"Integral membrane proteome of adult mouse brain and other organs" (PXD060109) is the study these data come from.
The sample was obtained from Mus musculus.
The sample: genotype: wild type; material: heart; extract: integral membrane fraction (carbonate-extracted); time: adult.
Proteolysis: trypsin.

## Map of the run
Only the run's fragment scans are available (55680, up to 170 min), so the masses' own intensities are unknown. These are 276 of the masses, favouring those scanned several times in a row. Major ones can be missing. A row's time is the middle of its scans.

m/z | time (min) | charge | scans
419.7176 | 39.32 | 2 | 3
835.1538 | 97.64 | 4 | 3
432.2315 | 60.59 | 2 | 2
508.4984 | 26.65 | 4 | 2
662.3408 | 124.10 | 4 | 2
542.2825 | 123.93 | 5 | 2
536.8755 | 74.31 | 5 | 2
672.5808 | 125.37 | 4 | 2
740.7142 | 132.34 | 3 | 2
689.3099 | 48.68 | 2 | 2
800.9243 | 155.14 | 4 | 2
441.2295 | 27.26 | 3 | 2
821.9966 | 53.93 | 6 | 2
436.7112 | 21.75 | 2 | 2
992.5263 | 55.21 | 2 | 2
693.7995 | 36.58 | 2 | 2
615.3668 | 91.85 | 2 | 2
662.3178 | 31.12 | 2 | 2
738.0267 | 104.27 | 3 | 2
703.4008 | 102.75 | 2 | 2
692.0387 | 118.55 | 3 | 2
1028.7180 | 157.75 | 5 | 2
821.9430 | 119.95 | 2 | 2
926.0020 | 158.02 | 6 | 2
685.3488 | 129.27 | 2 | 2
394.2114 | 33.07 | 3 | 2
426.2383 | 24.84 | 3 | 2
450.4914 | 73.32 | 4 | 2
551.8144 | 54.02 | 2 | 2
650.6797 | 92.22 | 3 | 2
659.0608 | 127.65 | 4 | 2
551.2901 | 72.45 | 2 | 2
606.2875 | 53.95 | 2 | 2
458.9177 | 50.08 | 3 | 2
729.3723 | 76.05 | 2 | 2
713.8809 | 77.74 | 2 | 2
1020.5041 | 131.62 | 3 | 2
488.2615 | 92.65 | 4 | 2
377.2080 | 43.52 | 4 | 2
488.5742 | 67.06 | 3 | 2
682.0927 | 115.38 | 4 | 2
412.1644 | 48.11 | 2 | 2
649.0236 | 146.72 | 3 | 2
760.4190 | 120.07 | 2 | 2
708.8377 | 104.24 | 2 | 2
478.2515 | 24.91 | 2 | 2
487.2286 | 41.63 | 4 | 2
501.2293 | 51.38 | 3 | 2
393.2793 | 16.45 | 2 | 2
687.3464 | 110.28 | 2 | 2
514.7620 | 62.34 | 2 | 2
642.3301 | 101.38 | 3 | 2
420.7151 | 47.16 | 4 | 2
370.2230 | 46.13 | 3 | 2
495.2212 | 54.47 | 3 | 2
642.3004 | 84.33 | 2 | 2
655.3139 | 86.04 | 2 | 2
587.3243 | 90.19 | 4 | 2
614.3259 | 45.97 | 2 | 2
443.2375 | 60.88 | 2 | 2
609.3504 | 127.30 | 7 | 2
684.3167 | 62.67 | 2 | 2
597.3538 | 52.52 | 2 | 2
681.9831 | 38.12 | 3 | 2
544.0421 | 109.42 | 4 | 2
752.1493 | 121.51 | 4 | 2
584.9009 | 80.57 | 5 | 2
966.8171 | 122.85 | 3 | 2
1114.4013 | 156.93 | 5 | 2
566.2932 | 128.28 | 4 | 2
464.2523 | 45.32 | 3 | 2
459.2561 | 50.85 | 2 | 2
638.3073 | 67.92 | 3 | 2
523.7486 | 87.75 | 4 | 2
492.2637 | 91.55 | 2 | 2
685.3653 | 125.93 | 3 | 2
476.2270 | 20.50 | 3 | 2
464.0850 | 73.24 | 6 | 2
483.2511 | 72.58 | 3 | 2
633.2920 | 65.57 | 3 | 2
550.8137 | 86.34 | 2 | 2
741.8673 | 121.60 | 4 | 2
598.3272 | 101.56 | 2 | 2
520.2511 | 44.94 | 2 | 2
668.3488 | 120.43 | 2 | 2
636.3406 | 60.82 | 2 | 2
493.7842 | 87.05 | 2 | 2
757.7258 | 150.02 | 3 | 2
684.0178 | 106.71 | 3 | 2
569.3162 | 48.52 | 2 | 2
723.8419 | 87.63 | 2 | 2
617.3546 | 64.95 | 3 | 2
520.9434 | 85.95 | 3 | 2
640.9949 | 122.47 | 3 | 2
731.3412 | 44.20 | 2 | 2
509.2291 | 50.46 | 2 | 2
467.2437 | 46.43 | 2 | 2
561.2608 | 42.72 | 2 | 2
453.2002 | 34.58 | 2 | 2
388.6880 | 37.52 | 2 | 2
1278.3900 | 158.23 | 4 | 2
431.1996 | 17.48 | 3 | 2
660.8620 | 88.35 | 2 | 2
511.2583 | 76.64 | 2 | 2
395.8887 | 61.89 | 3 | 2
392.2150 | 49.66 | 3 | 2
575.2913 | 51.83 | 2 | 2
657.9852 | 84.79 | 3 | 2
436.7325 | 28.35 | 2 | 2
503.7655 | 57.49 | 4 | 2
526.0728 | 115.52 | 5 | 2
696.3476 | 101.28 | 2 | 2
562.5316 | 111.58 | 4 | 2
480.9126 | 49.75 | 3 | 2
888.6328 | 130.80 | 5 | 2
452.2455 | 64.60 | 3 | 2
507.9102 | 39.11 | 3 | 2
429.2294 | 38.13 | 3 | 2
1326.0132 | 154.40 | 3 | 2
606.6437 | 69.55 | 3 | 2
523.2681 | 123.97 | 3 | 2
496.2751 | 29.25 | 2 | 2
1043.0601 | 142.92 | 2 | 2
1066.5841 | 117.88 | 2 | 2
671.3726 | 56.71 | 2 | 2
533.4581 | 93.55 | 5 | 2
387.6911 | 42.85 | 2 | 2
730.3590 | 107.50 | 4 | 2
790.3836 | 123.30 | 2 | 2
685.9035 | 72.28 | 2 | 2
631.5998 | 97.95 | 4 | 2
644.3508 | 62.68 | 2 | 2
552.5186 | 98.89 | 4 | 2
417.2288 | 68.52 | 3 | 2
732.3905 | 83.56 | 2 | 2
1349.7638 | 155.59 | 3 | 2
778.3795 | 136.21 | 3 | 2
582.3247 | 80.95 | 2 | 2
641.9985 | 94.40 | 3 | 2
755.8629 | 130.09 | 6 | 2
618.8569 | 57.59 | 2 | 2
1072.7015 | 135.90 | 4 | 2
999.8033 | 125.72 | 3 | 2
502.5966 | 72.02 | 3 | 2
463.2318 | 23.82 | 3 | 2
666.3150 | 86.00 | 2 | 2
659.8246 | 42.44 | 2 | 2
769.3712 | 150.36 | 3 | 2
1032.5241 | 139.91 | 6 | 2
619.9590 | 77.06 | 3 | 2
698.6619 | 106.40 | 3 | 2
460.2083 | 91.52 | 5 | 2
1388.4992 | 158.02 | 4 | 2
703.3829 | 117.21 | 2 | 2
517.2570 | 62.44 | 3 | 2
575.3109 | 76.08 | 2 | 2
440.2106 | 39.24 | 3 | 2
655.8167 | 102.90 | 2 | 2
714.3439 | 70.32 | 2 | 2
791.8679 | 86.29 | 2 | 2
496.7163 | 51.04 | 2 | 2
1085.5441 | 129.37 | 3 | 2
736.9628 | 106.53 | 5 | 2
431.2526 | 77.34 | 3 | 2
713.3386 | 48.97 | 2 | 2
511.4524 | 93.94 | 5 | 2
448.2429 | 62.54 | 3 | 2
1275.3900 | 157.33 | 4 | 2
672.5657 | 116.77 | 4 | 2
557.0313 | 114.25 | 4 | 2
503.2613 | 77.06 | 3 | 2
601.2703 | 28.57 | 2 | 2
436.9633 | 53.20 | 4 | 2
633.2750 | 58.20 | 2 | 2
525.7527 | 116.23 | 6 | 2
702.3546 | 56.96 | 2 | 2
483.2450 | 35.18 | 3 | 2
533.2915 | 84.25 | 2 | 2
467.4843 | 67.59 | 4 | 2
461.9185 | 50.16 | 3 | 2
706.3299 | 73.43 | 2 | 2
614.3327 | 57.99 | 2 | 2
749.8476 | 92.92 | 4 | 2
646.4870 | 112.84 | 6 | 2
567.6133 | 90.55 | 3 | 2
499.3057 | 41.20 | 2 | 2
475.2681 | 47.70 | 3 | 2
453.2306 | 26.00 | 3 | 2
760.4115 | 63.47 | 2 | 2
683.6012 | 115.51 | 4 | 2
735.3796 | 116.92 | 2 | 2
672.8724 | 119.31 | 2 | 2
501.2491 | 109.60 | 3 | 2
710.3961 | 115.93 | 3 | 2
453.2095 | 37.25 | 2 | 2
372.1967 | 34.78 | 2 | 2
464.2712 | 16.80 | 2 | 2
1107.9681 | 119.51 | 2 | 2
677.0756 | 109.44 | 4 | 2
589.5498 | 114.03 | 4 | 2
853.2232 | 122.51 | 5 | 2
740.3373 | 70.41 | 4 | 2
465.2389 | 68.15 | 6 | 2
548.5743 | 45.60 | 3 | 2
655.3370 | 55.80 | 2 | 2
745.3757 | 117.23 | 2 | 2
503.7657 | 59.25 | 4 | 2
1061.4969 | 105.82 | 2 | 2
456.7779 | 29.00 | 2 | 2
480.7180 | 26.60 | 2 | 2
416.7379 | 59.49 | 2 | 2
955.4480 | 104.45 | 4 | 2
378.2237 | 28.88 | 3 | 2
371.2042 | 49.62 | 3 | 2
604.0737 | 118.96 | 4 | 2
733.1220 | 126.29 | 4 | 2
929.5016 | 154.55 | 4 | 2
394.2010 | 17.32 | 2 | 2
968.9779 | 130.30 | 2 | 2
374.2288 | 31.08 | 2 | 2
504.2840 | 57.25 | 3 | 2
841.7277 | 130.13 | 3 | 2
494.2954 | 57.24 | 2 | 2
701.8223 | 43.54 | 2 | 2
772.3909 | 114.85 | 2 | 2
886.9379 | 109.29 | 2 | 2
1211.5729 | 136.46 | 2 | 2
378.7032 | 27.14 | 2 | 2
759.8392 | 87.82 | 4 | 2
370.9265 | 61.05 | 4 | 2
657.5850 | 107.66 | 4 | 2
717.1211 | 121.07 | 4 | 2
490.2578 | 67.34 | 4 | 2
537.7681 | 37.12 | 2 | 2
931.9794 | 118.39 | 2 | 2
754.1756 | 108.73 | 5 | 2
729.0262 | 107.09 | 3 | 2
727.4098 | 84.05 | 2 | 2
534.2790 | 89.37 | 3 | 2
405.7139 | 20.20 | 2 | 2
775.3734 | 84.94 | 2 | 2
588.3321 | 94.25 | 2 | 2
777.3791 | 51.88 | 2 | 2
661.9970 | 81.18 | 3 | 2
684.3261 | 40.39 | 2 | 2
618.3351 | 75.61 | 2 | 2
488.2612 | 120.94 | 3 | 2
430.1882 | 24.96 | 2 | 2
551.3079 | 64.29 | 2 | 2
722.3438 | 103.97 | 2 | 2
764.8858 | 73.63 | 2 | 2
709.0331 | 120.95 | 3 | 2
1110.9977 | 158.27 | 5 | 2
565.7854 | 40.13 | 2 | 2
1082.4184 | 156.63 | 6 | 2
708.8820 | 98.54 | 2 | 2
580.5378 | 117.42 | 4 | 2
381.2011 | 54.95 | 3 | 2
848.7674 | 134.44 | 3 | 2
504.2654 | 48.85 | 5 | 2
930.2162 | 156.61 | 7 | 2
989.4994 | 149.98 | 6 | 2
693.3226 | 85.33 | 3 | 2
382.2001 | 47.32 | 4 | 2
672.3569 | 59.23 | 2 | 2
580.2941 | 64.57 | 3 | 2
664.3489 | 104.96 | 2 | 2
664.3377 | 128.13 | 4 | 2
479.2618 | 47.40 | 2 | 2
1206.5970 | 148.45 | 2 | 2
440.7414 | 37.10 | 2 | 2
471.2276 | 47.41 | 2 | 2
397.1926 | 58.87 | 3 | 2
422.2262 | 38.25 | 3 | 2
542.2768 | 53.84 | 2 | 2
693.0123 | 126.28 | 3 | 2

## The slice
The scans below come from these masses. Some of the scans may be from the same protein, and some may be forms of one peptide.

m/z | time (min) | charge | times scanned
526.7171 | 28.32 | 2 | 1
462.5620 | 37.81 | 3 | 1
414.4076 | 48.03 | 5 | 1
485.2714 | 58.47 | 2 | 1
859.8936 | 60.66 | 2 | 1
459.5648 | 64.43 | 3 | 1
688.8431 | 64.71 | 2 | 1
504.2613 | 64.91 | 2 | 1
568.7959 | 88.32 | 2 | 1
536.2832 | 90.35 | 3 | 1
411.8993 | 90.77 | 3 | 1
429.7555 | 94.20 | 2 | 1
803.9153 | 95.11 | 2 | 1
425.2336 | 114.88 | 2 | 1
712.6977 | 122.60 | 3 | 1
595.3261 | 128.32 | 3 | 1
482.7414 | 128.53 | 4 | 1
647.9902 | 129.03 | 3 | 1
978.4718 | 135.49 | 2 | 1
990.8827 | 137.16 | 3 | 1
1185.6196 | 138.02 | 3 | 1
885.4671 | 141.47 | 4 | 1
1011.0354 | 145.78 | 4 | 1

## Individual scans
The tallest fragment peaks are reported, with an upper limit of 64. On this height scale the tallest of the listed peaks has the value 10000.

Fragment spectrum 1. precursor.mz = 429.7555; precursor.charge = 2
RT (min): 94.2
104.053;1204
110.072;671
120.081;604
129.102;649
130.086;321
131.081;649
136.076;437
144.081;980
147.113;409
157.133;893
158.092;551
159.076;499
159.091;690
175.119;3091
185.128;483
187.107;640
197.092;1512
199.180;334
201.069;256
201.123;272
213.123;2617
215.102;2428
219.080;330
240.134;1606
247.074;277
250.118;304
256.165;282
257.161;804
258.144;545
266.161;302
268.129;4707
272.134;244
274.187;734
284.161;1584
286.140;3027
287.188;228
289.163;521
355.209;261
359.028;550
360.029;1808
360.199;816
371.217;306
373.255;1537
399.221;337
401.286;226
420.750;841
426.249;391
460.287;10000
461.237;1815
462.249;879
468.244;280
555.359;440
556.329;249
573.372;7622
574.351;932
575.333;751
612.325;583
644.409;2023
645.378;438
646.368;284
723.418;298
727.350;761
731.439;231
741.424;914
Ions assigned:
internal SA-CO	131.081
internal AL-CO	157.133
y1-NH3	158.092
internal SA	159.076
y1	175.119
internal AL	185.128
a2	187.107
b2-H2O	197.092
internal LS	201.123
b2	215.102
y2-NH3	257.161
a3	258.144
b3-H2O	268.129
y2	274.187
b3	286.140
y5^2	287.188
y3	373.255
b4	399.221
parent-H2O^2	420.750
y4	460.287
b5-H2O	468.244
y5-H2O	555.359
y5	573.372
y6	644.409
y7	731.439
Possible identities: {"(+27.99)-VSALSVVR": "80%", "VS(+27.99)ALSVVR": "5%"}
Localization is not certain.
Source protein: Electrogenic aspartate/glutamate antiporter SLC25A13, mitochondrial (Slc25a13, Q9QXX4)

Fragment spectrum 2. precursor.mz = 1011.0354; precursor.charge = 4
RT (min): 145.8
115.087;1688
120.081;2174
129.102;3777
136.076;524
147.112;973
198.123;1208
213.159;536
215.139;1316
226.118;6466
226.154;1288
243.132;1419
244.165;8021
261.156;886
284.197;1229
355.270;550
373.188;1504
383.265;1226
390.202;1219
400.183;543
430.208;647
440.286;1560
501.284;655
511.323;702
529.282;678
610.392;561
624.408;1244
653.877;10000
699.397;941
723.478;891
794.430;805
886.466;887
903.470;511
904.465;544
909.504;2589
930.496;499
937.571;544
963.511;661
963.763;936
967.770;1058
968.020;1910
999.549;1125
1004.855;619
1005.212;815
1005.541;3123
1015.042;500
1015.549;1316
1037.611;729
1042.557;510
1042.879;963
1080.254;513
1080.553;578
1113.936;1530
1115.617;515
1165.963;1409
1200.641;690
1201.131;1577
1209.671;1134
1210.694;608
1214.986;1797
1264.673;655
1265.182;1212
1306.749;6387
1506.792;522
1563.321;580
Ions assigned:
imm(F)	120.081
y1-H2O	129.102
imm(Y)	136.076
y1	147.112
y2-H2O	226.154
y2	244.165
internal PQF	373.188
b4	400.183
internal PQFG	430.208
y4	440.286
y14^2	699.397
y8-H2O	794.430
y9	909.504
y10	1037.611
b21^2	1265.182
Possible identities: {"SSPQFGVTLLTYELLQRWFYVDFGGVKPVGSEPVPK": "60%"}
Source protein: Electrogenic aspartate/glutamate antiporter SLC25A13, mitochondrial (Slc25a13, Q9QXX4), if the peptide is right
Looks chimeric with: IVAVIGAVVDVQFDEGLPPILNALEVQGR [z=3] - b2 213.159, b3 284.197, b4 383.265, b7 624.408, b8 723.478, b10 937.571, y12 1306.749

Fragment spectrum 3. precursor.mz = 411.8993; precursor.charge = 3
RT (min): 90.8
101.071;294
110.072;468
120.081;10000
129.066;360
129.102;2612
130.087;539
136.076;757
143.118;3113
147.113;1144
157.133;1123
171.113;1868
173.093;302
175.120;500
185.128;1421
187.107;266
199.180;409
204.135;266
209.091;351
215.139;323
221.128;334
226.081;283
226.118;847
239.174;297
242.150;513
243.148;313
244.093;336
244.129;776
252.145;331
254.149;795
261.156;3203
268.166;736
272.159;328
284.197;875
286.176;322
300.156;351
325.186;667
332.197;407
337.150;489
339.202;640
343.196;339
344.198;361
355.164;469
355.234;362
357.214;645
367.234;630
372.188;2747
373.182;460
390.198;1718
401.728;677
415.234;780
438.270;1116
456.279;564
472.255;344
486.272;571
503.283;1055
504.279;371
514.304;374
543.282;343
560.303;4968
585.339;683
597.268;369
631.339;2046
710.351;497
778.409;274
Ions assigned:
internal AG-CO	101.071
imm(F)	120.081
internal AG	129.066
y1-H2O	129.102
y1-NH3	130.087
internal AV-CO	143.118
y1	147.113
a2	157.133
internal AV	171.113
internal AT	173.093
b2	185.128
internal EN-H2O	226.081
internal AVA	242.150
internal EN	244.093
y2-NH3	244.129
y4^2	252.145
internal VAT-H2O	254.149
y2	261.156
internal VAT	272.159
b3	284.197
internal GIE	300.156
internal AVAT	343.196
b4	355.234
y3-H2O	372.188
y3	390.198
b5-H2O	438.270
b5	456.279
y4	503.283
y5-NH3	543.282
y5	560.303
b6-H2O	585.339
y6	631.339
y7	778.409
Possible identities: {"LAVATFAGIENK": "99%"}
Source protein: Electrogenic aspartate/glutamate antiporter SLC25A13, mitochondrial (Slc25a13, Q9QXX4)

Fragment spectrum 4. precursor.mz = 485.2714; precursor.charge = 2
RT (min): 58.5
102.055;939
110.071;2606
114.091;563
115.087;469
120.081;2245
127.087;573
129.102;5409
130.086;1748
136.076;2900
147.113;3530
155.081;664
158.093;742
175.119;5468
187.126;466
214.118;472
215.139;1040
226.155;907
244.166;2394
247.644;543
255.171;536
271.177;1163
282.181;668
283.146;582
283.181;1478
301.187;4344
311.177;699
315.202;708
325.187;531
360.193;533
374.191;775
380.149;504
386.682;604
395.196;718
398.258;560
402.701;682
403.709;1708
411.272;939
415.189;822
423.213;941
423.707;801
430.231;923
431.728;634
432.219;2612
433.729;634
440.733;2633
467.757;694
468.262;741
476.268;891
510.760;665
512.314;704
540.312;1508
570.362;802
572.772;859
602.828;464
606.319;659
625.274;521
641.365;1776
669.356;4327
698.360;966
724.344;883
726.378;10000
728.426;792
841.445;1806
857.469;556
Ions assigned:
imm(E)	102.055
a1	114.091
y1-H2O	129.102
y1-NH3	130.086
y1	147.113
y2-H2O	226.155
y2	244.166
b2	255.171
y3	301.187
b7-NH3^2	403.709
b3	411.272
y4	430.231
parent-H2O^2	476.268
b4	540.312
a5	641.365
b5	669.356
b6	726.378
Possible identities: {"(+27.99)-ILREEGPK": "90%"}
Source protein: Electrogenic aspartate/glutamate antiporter SLC25A13, mitochondrial (Slc25a13, Q9QXX4)

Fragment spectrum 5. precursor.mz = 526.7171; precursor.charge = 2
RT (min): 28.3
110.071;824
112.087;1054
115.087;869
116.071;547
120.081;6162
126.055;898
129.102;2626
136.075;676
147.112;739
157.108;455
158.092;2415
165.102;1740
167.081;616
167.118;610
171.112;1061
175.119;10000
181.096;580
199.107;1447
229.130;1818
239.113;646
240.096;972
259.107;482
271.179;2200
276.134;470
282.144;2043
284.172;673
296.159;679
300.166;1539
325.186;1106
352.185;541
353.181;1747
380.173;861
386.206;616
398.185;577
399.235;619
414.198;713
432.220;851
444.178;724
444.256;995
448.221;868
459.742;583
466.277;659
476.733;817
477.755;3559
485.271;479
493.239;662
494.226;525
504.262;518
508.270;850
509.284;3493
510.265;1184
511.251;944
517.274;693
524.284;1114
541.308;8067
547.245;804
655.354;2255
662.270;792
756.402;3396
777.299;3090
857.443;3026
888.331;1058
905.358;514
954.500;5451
Ions assigned:
imm(R-NH3)	112.087
imm(F)	120.081
y1-H2O	157.108
y1-NH3	158.092
y1	175.119
b2-NH3	259.107
b2	276.134
y3	432.220
y7-H2O^2	444.178
y4	547.245
y5	662.270
y6	777.299
y7-NH3	888.331
y7	905.358
Possible identities: {"FQDDDQT(+27.99)R": "90%"}
Source protein: DnaJ homolog subfamily C member 11 (Dnajc11, Q5U458)

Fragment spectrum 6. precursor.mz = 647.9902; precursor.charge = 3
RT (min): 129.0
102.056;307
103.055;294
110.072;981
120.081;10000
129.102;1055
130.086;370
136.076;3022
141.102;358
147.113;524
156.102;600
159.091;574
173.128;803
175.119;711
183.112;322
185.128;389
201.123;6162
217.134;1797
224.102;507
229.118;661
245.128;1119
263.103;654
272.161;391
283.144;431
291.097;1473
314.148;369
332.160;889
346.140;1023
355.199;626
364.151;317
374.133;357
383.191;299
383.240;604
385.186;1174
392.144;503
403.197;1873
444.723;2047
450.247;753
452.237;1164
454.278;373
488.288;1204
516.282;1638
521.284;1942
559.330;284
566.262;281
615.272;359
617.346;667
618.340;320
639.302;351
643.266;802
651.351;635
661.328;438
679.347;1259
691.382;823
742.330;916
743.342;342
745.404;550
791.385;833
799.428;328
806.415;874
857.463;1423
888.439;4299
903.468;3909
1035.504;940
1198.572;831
Ions assigned:
imm(H)	110.072
imm(F)	120.081
y1-H2O	129.102
y1-NH3	130.086
imm(Y)	136.076
y1	147.113
internal AI	185.128
a2	201.123
internal PF-CO	217.134
b2	229.118
internal PF	245.128
internal SAI	272.161
internal PFS-H2O	314.148
internal PFS	332.160
y3	383.240
internal PFSA	403.197
y7^2	444.723
y4	454.278
internal PFSAI	516.282
y5	617.346
internal PC(+71.04)YAH	643.266
internal PFSAIY	679.347
internal PC(+71.04)YAHV	742.330
y6	791.385
y7	888.439
y8	1035.504
y9	1198.572
Possible identities: {"DIPFSAIYFPC(+71.04)YAHVK": "90%"}
Source protein: Electrogenic aspartate/glutamate antiporter SLC25A13, mitochondrial (Slc25a13, Q9QXX4)

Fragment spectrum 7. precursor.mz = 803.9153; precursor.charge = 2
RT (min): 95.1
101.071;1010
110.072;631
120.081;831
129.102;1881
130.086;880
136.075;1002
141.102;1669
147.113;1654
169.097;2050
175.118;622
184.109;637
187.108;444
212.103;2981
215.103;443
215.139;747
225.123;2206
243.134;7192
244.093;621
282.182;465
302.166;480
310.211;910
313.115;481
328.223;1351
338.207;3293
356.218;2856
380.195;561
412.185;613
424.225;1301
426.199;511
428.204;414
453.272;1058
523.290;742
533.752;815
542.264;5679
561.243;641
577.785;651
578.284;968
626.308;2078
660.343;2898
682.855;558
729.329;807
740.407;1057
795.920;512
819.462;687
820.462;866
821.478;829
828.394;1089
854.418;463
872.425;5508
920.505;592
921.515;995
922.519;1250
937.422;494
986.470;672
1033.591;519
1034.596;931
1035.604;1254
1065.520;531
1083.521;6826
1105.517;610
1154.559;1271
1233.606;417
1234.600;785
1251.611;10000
Ions assigned:
imm(H)	110.072
y1-H2O	129.102
y1-NH3	130.086
imm(Y)	136.075
internal PA-CO	141.102
y1	147.113
internal PA	169.097
internal PN-CO	184.109
internal PN	212.103
a2	215.139
b2-H2O	225.123
b2	243.134
internal LPA	282.182
a3	328.223
b3-H2O	338.207
b3	356.218
internal PAPN	380.195
y8-NH3^2	428.204
b4	453.272
y5	523.290
y10-NH3^2	533.752
y10^2	542.264
internal PNPDH	561.243
y11^2	577.785
y12^2	626.308
y6	660.343
y13^2	682.855
y8-H2O	854.418
y8	872.425
y9	986.470
y10-H2O	1065.520
y10	1083.521
y11	1154.559
y12-H2O	1233.606
y12	1251.611
Possible identities: {"(+27.99)-ITLPAPNPDHVGGYK": "65%", "IT(+27.99)LPAPNPDHVGGYK": "20%"}
Localization is not certain.
Source protein: Electrogenic aspartate/glutamate antiporter SLC25A13, mitochondrial (Slc25a13, Q9QXX4)

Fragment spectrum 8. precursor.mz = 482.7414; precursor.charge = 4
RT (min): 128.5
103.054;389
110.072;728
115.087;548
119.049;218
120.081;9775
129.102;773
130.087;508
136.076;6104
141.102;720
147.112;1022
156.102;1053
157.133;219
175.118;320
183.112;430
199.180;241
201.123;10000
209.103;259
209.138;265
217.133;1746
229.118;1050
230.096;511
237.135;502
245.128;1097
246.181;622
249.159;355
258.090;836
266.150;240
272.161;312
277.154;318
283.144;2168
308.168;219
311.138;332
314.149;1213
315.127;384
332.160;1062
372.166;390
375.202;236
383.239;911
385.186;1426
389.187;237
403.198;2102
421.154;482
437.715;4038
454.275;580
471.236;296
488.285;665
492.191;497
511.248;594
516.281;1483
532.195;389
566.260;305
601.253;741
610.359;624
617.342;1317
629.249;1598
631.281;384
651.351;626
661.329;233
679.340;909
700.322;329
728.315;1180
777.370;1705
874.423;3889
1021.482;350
Relative to scan 6, this peptide measures about 14.01 Da lighter. Recurring here: that scan's b2, y1, y3, y4 and y5. Moved by the same mass, divided by the ion's charge: scan 6's y6 to 777.370, y7 to 874.423, y7^2 to 437.715, y8 to 1021.482.
Ions assigned:
imm(H)	110.072
imm(F)	120.081
y1-H2O	129.102
y1-NH3	130.087
imm(Y)	136.076
y1	147.112
a2	201.123
internal AH	209.103
internal HV-CO	209.138
internal PF-CO	217.133
b2	229.118
internal PC(+57.02)-CO	230.096
internal HV	237.135
internal PF	245.128
y2	246.181
internal IY-CO	249.159
internal PC(+57.02)	258.090
internal SAI	272.161
internal IY	277.154
internal YF-CO	283.144
internal AHV	308.168
internal YF	311.138
internal PFS-H2O	314.149
internal PFS	332.160
internal YAH	372.166
y3	383.239
y6^2	389.187
internal PFSA	403.198
internal PC(+57.02)Y	421.154
y7^2	437.715
y4	454.275
internal YAHV	471.236
internal PC(+57.02)YA	492.191
y8^2	511.248
internal PFSAI	516.281
internal C(+57.02)YAH	532.195
y5	617.342
internal PC(+57.02)YAH	629.249
internal PFSAIY	679.340
internal PC(+57.02)YAHV	728.315
y6	777.370
y7	874.423
y8	1021.482
Possible identities: {"DIPFSAIYFPC(+57.02)YAHVK": "99%"}
Source protein: Electrogenic aspartate/glutamate antiporter SLC25A13, mitochondrial (Slc25a13, Q9QXX4)

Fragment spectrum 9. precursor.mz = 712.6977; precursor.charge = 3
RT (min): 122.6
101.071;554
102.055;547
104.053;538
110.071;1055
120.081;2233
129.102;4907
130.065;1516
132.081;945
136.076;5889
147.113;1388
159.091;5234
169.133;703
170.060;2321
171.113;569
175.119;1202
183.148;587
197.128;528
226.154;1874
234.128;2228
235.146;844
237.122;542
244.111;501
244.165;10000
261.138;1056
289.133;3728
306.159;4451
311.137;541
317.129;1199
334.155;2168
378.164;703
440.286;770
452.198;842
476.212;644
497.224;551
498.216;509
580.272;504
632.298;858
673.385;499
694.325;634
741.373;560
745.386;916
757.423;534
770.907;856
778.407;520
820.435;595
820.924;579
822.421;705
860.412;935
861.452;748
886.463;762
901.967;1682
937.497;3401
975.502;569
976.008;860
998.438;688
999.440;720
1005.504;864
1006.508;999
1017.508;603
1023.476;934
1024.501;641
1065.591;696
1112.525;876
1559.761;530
Ions assigned:
imm(E)	102.055
imm(F)	120.081
y1-H2O	129.102
imm(Y)	136.076
y1	147.113
imm(W)	159.091
internal PV-CO	169.133
internal PV	197.128
y2-H2O	226.154
y2	244.165
a2	306.159
internal FY	311.137
b2	334.155
internal YVD	378.164
y4	440.286
internal PVGS(+27.99)E	498.216
y7	741.373
y15^2	770.907
y16^2	820.435
y17^2	901.967
y9	937.497
y18^2	975.502
y18^2+i	976.008
y10	1065.591
Possible identities: {"WFYVDFGGVKPVGS(+27.99)EPVPK": "85%"}
Source protein: Electrogenic aspartate/glutamate antiporter SLC25A13, mitochondrial (Slc25a13, Q9QXX4)

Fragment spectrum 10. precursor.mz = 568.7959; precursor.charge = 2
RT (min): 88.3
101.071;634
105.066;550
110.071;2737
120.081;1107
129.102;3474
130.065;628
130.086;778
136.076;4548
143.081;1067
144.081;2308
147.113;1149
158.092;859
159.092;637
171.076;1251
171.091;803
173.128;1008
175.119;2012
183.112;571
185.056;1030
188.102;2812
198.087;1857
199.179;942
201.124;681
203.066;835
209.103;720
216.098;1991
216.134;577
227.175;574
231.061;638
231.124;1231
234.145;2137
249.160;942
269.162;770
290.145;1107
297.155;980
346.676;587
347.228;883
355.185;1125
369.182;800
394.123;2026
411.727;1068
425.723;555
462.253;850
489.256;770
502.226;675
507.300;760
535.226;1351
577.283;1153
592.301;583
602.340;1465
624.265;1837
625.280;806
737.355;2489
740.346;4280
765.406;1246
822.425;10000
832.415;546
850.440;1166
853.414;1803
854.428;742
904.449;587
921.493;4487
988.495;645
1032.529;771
Ions assigned:
imm(Q)	101.071
imm(Y)	136.076
y1-NH3	158.092
imm(W)	159.092
y1	175.119
a2	188.102
b2-H2O	198.087
b2	216.098
b3-H2O	297.155
y3	489.256
y4	602.340
y5	765.406
y6	822.425
y7	921.493
Possible identities: {"NTVGYLQWR": "99%"}
Source protein: DnaJ homolog subfamily C member 11 (Dnajc11, Q5U458)

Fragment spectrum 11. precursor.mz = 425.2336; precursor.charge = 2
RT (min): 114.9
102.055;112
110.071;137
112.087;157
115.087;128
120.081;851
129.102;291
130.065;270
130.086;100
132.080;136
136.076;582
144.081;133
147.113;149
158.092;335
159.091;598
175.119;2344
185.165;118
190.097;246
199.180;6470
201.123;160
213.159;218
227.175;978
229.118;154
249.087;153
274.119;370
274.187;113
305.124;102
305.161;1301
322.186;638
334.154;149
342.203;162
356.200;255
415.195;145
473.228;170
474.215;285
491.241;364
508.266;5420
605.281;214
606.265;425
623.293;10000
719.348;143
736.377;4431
Ions assigned: no ion series assigned
Possible identities: no confident match

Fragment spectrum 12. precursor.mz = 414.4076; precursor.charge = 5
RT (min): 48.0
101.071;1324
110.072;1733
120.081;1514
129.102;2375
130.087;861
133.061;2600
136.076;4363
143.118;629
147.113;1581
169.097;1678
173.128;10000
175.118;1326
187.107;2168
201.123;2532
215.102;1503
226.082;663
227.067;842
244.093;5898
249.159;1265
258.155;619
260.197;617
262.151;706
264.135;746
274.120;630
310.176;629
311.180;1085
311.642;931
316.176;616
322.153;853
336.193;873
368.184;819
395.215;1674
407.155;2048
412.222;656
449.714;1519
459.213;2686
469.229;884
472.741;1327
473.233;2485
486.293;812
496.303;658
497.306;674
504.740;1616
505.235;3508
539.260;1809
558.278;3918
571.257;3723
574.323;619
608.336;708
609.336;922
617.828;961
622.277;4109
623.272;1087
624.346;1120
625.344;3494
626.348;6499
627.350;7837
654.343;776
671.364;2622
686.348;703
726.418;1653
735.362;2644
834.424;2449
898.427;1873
Ions assigned:
imm(H)	110.072
y1-H2O	129.102
y1-NH3	130.087
imm(Y)	136.076
y1	147.113
y2	260.197
b2	274.120
y10^3	412.222
y4	486.293
y10^2	617.828
y11^2	686.348
Possible identities: {"LC(+57.02)M(+15.99)LYHPDKHRDPELK": "90%"}
Source protein: DnaJ homolog subfamily C member 11 (Dnajc11, Q5U458)
Looks chimeric with: VDQYLYHM(+15.99)R [z=3] - y1 175.118, b2 215.102, y2 322.153, y3 459.213, y4 622.277, y5 735.362, y6 898.427

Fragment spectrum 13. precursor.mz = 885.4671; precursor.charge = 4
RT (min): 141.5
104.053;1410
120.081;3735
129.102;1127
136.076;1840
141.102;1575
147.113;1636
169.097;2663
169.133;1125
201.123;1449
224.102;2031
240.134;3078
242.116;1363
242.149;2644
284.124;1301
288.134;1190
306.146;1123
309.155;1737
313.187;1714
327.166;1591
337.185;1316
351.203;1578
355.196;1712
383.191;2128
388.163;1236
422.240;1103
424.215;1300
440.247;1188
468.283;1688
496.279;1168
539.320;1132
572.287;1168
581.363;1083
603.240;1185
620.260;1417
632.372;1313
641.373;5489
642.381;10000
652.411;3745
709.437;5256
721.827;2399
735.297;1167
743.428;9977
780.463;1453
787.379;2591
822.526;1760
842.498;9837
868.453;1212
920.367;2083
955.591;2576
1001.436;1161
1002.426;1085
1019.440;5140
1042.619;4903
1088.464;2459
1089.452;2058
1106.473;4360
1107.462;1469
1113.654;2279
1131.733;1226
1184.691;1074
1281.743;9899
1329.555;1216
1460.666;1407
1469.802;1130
Ions assigned:
imm(M)	104.053
imm(F)	120.081
y1-H2O	129.102
internal PA-CO	141.102
y1	147.113
internal PA	169.097
internal SL	201.123
internal SPG-H2O	224.102
internal PAA	240.134
internal SPG	242.116
internal LAG	242.149
internal PAD	284.124
b3-H2O	288.134
b3	306.146
internal LAGA	313.187
internal PAAS	327.166
internal PGSL	355.196
internal PADV	383.191
internal PAASL	440.247
internal PGSLL	468.283
internal PADVI	496.279
internal PAASLV	539.320
internal PGSLLL	581.363
b6-NH3	603.240
b6	620.260
y13-H2O^2	632.372
y13^2	641.373
y6	642.381
b7	735.297
y7	743.428
y8	842.498
b9	920.367
y9	955.591
b10-H2O	1001.436
b10-NH3	1002.426
b10	1019.440
y10	1042.619
b11-H2O	1088.464
b11-NH3	1089.452
b11	1106.473
y11	1113.654
y12	1184.691
y13	1281.743
b14-H2O	1329.555
b15	1460.666
y15	1469.802
Possible identities: {"ASFANEDGQVSPGSLLLAGAIAGMPAASLVTPADVIK": "90%"}
Source protein: Electrogenic aspartate/glutamate antiporter SLC25A13, mitochondrial (Slc25a13, Q9QXX4)

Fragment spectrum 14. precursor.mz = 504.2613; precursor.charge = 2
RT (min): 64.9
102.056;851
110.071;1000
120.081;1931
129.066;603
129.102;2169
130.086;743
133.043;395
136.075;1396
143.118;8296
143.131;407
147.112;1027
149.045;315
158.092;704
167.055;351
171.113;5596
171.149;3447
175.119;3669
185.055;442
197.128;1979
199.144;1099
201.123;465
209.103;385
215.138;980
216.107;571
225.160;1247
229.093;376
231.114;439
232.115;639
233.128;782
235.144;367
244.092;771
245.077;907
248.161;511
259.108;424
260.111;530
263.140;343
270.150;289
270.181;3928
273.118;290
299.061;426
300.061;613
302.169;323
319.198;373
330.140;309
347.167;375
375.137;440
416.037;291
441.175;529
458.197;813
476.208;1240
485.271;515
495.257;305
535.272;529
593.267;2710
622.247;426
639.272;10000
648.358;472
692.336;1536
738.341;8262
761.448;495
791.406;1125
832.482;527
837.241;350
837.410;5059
Ions assigned: no ion series assigned
Possible identities: no reliable match

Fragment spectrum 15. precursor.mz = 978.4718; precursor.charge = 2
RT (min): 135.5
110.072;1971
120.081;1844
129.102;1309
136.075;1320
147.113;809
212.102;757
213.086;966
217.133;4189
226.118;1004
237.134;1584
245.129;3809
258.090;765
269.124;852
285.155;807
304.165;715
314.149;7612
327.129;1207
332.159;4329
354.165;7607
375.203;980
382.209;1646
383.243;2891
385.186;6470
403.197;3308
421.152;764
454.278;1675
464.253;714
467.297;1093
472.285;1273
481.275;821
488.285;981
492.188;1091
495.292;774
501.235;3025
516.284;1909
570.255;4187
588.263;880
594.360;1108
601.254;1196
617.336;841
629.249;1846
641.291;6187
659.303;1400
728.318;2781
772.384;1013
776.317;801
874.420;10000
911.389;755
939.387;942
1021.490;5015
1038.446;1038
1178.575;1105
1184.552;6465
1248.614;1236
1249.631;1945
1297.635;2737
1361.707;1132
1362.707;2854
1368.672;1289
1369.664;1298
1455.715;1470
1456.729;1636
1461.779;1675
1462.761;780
Against scan 8, this peptide measures about 27.99 Da heavier. The peaks in common include that scan's y1, y3, y4, y5, y7 and y8.
Ions assigned:
imm(H)	110.072
imm(F)	120.081
y1-H2O	129.102
imm(Y)	136.075
y1	147.113
internal PF-CO	217.133
internal HV	237.134
internal PF	245.129
internal PC(+57.02)	258.090
internal PFS-H2O	314.149
internal PFS	332.159
b3	354.165
y3	383.243
internal PFSA	403.197
internal PC(+57.02)Y	421.152
y4	454.278
internal PC(+57.02)YA	492.188
b4	501.235
internal PFSAI	516.284
b5-H2O	570.255
b5	588.263
y5	617.336
internal PC(+57.02)YAH	629.249
b6-H2O	641.291
b6	659.303
internal PC(+57.02)YAHV	728.318
b7	772.384
y7	874.420
y8	1021.490
y9	1184.552
y10	1297.635
y11	1368.672
y12	1455.715
y12+i	1456.729
Possible identities: {"(+27.99)-DIPFSAIYFPC(+57.02)YAHVK": "90%"}
Source protein: Electrogenic aspartate/glutamate antiporter SLC25A13, mitochondrial (Slc25a13, Q9QXX4)

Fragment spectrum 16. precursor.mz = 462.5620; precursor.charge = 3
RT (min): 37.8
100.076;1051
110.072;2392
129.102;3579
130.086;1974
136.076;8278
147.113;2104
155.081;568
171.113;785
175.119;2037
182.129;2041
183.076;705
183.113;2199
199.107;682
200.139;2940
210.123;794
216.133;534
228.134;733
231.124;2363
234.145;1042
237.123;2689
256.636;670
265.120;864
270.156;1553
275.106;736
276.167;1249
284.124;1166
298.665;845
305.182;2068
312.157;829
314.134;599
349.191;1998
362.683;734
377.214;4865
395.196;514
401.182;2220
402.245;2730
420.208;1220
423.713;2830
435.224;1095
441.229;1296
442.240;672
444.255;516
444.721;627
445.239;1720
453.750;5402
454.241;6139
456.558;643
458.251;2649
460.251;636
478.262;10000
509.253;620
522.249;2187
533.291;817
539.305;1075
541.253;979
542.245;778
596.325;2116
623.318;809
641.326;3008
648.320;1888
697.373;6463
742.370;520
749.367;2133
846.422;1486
Ions assigned: no ion series assigned
Possible identities: none found

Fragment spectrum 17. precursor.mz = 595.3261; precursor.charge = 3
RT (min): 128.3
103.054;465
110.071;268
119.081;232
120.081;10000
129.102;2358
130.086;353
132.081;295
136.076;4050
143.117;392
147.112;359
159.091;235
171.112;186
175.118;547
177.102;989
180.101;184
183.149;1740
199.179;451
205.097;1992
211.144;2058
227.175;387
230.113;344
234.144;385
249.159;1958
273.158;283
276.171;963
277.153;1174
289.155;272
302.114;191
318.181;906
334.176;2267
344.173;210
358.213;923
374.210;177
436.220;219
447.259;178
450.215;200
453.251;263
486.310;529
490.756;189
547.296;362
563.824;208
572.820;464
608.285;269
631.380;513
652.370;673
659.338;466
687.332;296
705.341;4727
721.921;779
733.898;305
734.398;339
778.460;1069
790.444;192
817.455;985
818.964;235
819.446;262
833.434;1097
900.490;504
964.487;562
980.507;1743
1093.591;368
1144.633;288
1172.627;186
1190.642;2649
Ions assigned:
imm(F)	120.081
y1-H2O	129.102
y1-NH3	130.086
imm(Y)	136.076
internal GL-CO	143.117
y1	147.112
internal GL	171.112
a2	177.102
internal LP-CO	183.149
b2	205.097
internal LP	211.144
y2	234.144
internal LY-CO	249.159
internal FK	276.171
internal LY	277.153
b3	318.181
internal GLY	334.176
y7-H2O^2	344.173
internal PLF	358.213
internal YLP	374.210
internal GLYL	447.259
y4	450.215
internal PLFK	486.310
y9^2	490.756
y10^2	547.296
y6	608.285
y12^2	652.370
y7-H2O	687.332
y7	705.341
y13^2	733.898
y13^2+i	734.398
y14^2	790.444
y15^2	818.964
b15^2	819.446
y8	833.434
y9	980.507
y10	1093.591
y11-H2O	1172.627
y11	1190.642
Possible identities: {"FGLYLPLFKPSAS(+27.99)TSK": "50%", "FGLYLPLFKPSAST(+27.99)SK": "30%", "FGLYLPLFKPS(+27.99)ASTSK": "5%", "FGLYLPLFKPSASTS(+27.99)K": "5%"}
Localization is not certain.
Source protein: Electrogenic aspartate/glutamate antiporter SLC25A13, mitochondrial (Slc25a13, Q9QXX4)

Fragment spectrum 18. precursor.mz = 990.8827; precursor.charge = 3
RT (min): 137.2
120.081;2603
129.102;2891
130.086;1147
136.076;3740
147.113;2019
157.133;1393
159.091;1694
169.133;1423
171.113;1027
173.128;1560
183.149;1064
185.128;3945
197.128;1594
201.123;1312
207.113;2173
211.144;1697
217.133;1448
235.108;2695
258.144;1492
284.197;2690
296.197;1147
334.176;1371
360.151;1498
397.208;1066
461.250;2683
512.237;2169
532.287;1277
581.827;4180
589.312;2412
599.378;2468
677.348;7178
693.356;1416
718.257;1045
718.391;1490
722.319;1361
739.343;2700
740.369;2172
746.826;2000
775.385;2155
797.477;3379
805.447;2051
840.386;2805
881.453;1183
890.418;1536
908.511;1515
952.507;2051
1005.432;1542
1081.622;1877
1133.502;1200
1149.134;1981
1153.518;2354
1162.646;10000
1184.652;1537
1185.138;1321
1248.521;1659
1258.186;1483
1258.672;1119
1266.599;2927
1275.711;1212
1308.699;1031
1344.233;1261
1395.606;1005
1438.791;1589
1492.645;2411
Compared with scan 3, this peptide measures about 1736.95 Da heavier. Recurring here: that scan's b2, b3 and y1.
Ions assigned:
imm(F)	120.081
y1-H2O	129.102
y1-NH3	130.086
imm(Y)	136.076
y1	147.113
a2	157.133
b2	185.128
b3	284.197
y11^2	581.827
y7	677.348
y8	805.447
y9	952.507
y21^2	1149.134
y11	1162.646
y22^2	1184.652
y23^2	1258.186
y12	1275.711
y24^2	1308.699
y25^2	1344.233
y13	1438.791
Possible identities: {"LAVATFAGIENKFGLYLPLFKPSASTSK": "90%"}
Source protein: Electrogenic aspartate/glutamate antiporter SLC25A13, mitochondrial (Slc25a13, Q9QXX4)
Looks chimeric with: SFVQNYPVVSIEDPFDQDDWGAWQK [z=3] - b2 235.108, b3 334.176, y3 461.250, y4 532.287, y5 589.312, b6 739.343, y6 775.385, y7 890.418, y9 1133.502, y10 1248.521, y12 1492.645

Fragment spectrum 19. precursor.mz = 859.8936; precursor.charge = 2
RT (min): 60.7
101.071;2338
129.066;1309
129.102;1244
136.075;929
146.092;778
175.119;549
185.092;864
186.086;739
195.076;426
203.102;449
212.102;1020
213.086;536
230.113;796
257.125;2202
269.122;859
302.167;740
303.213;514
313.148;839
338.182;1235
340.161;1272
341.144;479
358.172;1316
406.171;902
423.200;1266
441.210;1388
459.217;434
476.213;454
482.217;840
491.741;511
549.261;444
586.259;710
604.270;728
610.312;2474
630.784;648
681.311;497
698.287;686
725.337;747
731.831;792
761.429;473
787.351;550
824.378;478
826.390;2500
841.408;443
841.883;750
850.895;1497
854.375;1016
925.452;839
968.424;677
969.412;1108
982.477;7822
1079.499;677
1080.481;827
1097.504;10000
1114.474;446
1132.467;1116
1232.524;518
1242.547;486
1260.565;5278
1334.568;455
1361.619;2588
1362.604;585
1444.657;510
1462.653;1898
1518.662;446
Ions assigned:
a2	101.071
b2	129.066
y1-H2O	129.102
imm(Y)	136.075
internal TT-H2O	185.092
internal GQ	186.086
internal TT	203.102
internal QT-H2O	212.102
internal QT	230.113
b3	257.125
y2	303.213
b4-H2O	340.161
b4-NH3	341.144
b4	358.172
b5-H2O	441.210
b5	459.217
y8^2	491.741
y9^2	549.261
b6-H2O	604.270
y4	610.312
y10^2	630.784
y11^2	681.311
y5	725.337
y12^2	731.831
y13-NH3^2	787.351
y14^2	824.378
y6	826.390
parent-H2O^2	850.895
y7	925.452
y8	982.477
y9-H2O	1079.499
y9-NH3	1080.481
y9	1097.504
y10-H2O	1242.547
y10	1260.565
y11	1361.619
y12-H2O	1444.657
y12	1462.653
Possible identities: {"AGQTTYN(+0.98)GVTDC(+57.02)FRK": "99%"}
Source protein: Electrogenic aspartate/glutamate antiporter SLC25A13, mitochondrial (Slc25a13, Q9QXX4)

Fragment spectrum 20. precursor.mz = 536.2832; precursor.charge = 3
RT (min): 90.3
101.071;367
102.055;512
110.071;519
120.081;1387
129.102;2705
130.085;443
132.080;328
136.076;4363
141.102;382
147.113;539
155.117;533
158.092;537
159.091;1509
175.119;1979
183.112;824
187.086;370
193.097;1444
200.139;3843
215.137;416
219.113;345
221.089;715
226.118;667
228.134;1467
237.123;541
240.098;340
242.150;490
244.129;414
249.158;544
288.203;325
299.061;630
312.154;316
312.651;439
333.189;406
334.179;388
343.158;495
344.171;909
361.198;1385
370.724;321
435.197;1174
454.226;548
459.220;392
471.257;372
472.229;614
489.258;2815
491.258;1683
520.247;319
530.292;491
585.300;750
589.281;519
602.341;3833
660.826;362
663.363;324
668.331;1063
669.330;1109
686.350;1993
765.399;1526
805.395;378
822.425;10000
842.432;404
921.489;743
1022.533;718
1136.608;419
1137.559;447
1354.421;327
Against scan 10, the neutral mass is about 470.25 Da heavier. Shared peaks include scan 10's y1, y3, y4, y5, y6 and y7. Moved by the same mass: scan 10's b2 to 686.350 (b6 here).
Ions assigned:
imm(Q)	101.071
imm(Y)	136.076
y1-NH3	158.092
imm(W)	159.091
y1	175.119
a2	200.139
b2	228.134
internal LQ	242.150
internal DK	244.129
internal GYL	334.179
b3	343.158
y2-NH3	344.171
y2	361.198
b4-NH3	454.226
internal DKNT	459.220
b4	471.257
y3-NH3	472.229
y3	489.258
b5	585.300
y4	602.341
b6-H2O	668.331
b6	686.350
y5	765.399
y6-NH3	805.395
y6	822.425
b8	842.432
y7	921.489
y8	1022.533
Possible identities: {"NLDKNTVGYLQWR": "99%"}
Source protein: DnaJ homolog subfamily C member 11 (Dnajc11, Q5U458)

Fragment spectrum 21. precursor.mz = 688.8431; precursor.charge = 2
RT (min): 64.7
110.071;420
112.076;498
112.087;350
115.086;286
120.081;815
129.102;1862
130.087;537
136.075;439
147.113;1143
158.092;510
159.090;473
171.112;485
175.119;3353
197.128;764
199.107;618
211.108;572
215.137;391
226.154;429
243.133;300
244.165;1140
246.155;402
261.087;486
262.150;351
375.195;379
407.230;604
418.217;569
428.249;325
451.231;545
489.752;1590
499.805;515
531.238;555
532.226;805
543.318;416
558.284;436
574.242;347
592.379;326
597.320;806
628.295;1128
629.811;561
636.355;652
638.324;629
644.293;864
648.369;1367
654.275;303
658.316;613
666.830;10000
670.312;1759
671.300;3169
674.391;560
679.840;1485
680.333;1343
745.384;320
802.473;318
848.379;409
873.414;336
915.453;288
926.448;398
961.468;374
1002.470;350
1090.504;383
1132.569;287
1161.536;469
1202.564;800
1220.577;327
Ions assigned:
imm(R-NH3)	112.087
imm(F)	120.081
y1-NH3	158.092
a2	171.112
y1	175.119
b2	199.107
y3	451.231
y7^2	489.752
y10-NH3^2	629.811
y10^2	638.324
parent-H2O^2	679.840
parent-NH3^2	680.333
y6-NH3	848.379
b8	926.448
y7-NH3	961.468
y8-NH3	1090.504
y9-NH3	1161.536
b10	1202.564
Possible identities: {"TPAEIREEFER": "99%"}
Source protein: DnaJ homolog subfamily C member 11 (Dnajc11, Q5U458)

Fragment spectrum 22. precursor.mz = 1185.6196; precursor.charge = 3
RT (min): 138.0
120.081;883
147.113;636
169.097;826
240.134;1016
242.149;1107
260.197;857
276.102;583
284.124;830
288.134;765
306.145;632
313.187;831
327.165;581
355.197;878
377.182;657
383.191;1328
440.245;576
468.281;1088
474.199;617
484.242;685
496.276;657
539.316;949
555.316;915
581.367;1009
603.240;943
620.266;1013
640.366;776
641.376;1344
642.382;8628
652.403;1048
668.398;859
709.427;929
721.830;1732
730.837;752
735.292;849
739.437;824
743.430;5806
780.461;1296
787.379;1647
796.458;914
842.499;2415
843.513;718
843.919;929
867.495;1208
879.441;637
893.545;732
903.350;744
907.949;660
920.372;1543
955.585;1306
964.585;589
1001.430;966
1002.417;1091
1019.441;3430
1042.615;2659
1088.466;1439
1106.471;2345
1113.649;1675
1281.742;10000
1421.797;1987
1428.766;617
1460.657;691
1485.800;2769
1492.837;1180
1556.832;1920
Relative to scan 13, this peptide measures about 16.00 Da heavier. Recurring here: scan 13's y6, y7, y8, y9, y10, y11, y13 and y13^2. Shifted by that mass: that scan's y15 to 1485.800.
Ions assigned:
imm(F)	120.081
y1	147.113
internal PA	169.097
internal PAA	240.134
internal LAG	242.149
y2	260.197
internal AGM(+15.99)	276.102
internal PAD	284.124
b3-H2O	288.134
b3	306.145
internal LAGA	313.187
internal PAAS	327.165
internal PGSL	355.197
b4	377.182
internal PADV	383.191
internal PGSLL	468.281
b5-NH3	474.199
internal PADVI	496.276
internal PAASLV	539.316
internal PGSLLL	581.367
b6-NH3	603.240
b6	620.266
y13^2	641.376
y6	642.382
b7	735.292
y7	743.430
y8	842.499
b9-NH3	903.350
b9	920.372
y9	955.585
b10-H2O	1001.430
b10-NH3	1002.417
b10	1019.441
y10	1042.615
b11-H2O	1088.466
b11	1106.471
y11	1113.649
y13	1281.742
y15-CH4SO	1421.797
y14	1428.766
b15	1460.657
y15	1485.800
y16-CH4SO	1492.837
y16	1556.832
Possible identities: {"ASFANEDGQVSPGSLLLAGAIAGM(+15.99)PAASLVTPADVIK": "99%"}
Source protein: Electrogenic aspartate/glutamate antiporter SLC25A13, mitochondrial (Slc25a13, Q9QXX4)

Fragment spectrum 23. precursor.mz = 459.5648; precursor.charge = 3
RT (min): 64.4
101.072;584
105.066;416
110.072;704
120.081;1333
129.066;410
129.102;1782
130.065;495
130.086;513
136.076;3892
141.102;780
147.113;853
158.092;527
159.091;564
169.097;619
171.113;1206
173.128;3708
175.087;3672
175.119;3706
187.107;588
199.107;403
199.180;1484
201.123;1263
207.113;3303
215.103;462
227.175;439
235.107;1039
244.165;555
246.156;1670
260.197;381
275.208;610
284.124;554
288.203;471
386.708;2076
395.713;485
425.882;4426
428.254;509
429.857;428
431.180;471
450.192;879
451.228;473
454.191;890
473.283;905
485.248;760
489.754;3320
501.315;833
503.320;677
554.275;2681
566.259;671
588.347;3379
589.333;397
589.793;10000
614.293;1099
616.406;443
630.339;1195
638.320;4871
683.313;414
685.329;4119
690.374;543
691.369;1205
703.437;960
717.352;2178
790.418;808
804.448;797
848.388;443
The same neutral mass as scan 21, in a different charge state and at about the same time. Recurring here: that scan's b2, y1, y3, y7^2 and y10^2.
Ions assigned:
imm(F)	120.081
y1-NH3	158.092
a2	171.113
y1	175.119
b2	199.107
y10^3	425.882
y3	451.228
y7^2	489.754
y8^2	554.275
y9^2	589.793
y10^2	638.320
y6-NH3	848.388
Possible identities: {"TPAEIREEFER": "99%"}
Source protein: DnaJ homolog subfamily C member 11 (Dnajc11, Q5U458)

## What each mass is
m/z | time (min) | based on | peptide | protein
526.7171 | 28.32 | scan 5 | FQDDDQT(+27.99)R | Dnajc11
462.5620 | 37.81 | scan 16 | no label | -
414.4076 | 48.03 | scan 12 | LC(+57.02)M(+15.99)LYHPDKHRDPELK | Dnajc11
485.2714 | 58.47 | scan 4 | (+27.99)-ILREEGPK | Slc25a13
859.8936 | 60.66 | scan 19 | AGQTTYN(+0.98)GVTDC(+57.02)FRK | Slc25a13
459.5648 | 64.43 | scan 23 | TPAEIREEFER | Dnajc11
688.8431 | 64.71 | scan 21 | TPAEIREEFER | Dnajc11
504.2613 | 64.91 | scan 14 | no label | -
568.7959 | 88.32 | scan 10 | NTVGYLQWR | Dnajc11
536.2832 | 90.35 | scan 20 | NLDKNTVGYLQWR | Dnajc11
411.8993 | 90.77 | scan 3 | LAVATFAGIENK | Slc25a13
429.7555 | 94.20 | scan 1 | (+27.99)-VSALSVVR (site uncertain) | Slc25a13
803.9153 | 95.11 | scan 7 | (+27.99)-ITLPAPNPDHVGGYK (site uncertain) | Slc25a13
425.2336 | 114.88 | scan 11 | no label | -
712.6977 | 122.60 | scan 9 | WFYVDFGGVKPVGS(+27.99)EPVPK | Slc25a13
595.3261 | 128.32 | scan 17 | FGLYLPLFKPSAS(+27.99)TSK (site uncertain) | Slc25a13
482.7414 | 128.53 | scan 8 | DIPFSAIYFPC(+57.02)YAHVK | Slc25a13
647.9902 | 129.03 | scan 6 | DIPFSAIYFPC(+71.04)YAHVK | Slc25a13
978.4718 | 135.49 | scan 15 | (+27.99)-DIPFSAIYFPC(+57.02)YAHVK | Slc25a13
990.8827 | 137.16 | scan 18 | LAVATFAGIENKFGLYLPLFKPSASTSK | Slc25a13
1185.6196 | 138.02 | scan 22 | ASFANEDGQVSPGSLLLAGAIAGM(+15.99)PAASLVTPADVIK | Slc25a13
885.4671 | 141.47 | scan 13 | ASFANEDGQVSPGSLLLAGAIAGMPAASLVTPADVIK | Slc25a13
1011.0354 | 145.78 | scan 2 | SSPQFGVTLLTYELLQRWFYVDFGGVKPVGSEPVPK (uncertain) | Slc25a13, if the peptide is right

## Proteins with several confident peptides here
- Scans 1, 3, 4, 6, 7, 8, 9, 13, 15, 17, 18, 19 and 22: 10 peptides of Electrogenic aspartate/glutamate antiporter SLC25A13, mitochondrial (Slc25a13, Q9QXX4). These scans cover residues 469-476, 494-546, 555-577, 607-625 and 628-670 of its 676 residues. Scan 2 may belong here too.
- Scans 5, 10, 12, 20, 21 and 23: 5 peptides of DnaJ homolog subfamily C member 11 (Dnajc11, Q5U458). These scans cover residues 37-52, 99-109, 261-273 and 314-321 of its 559 residues.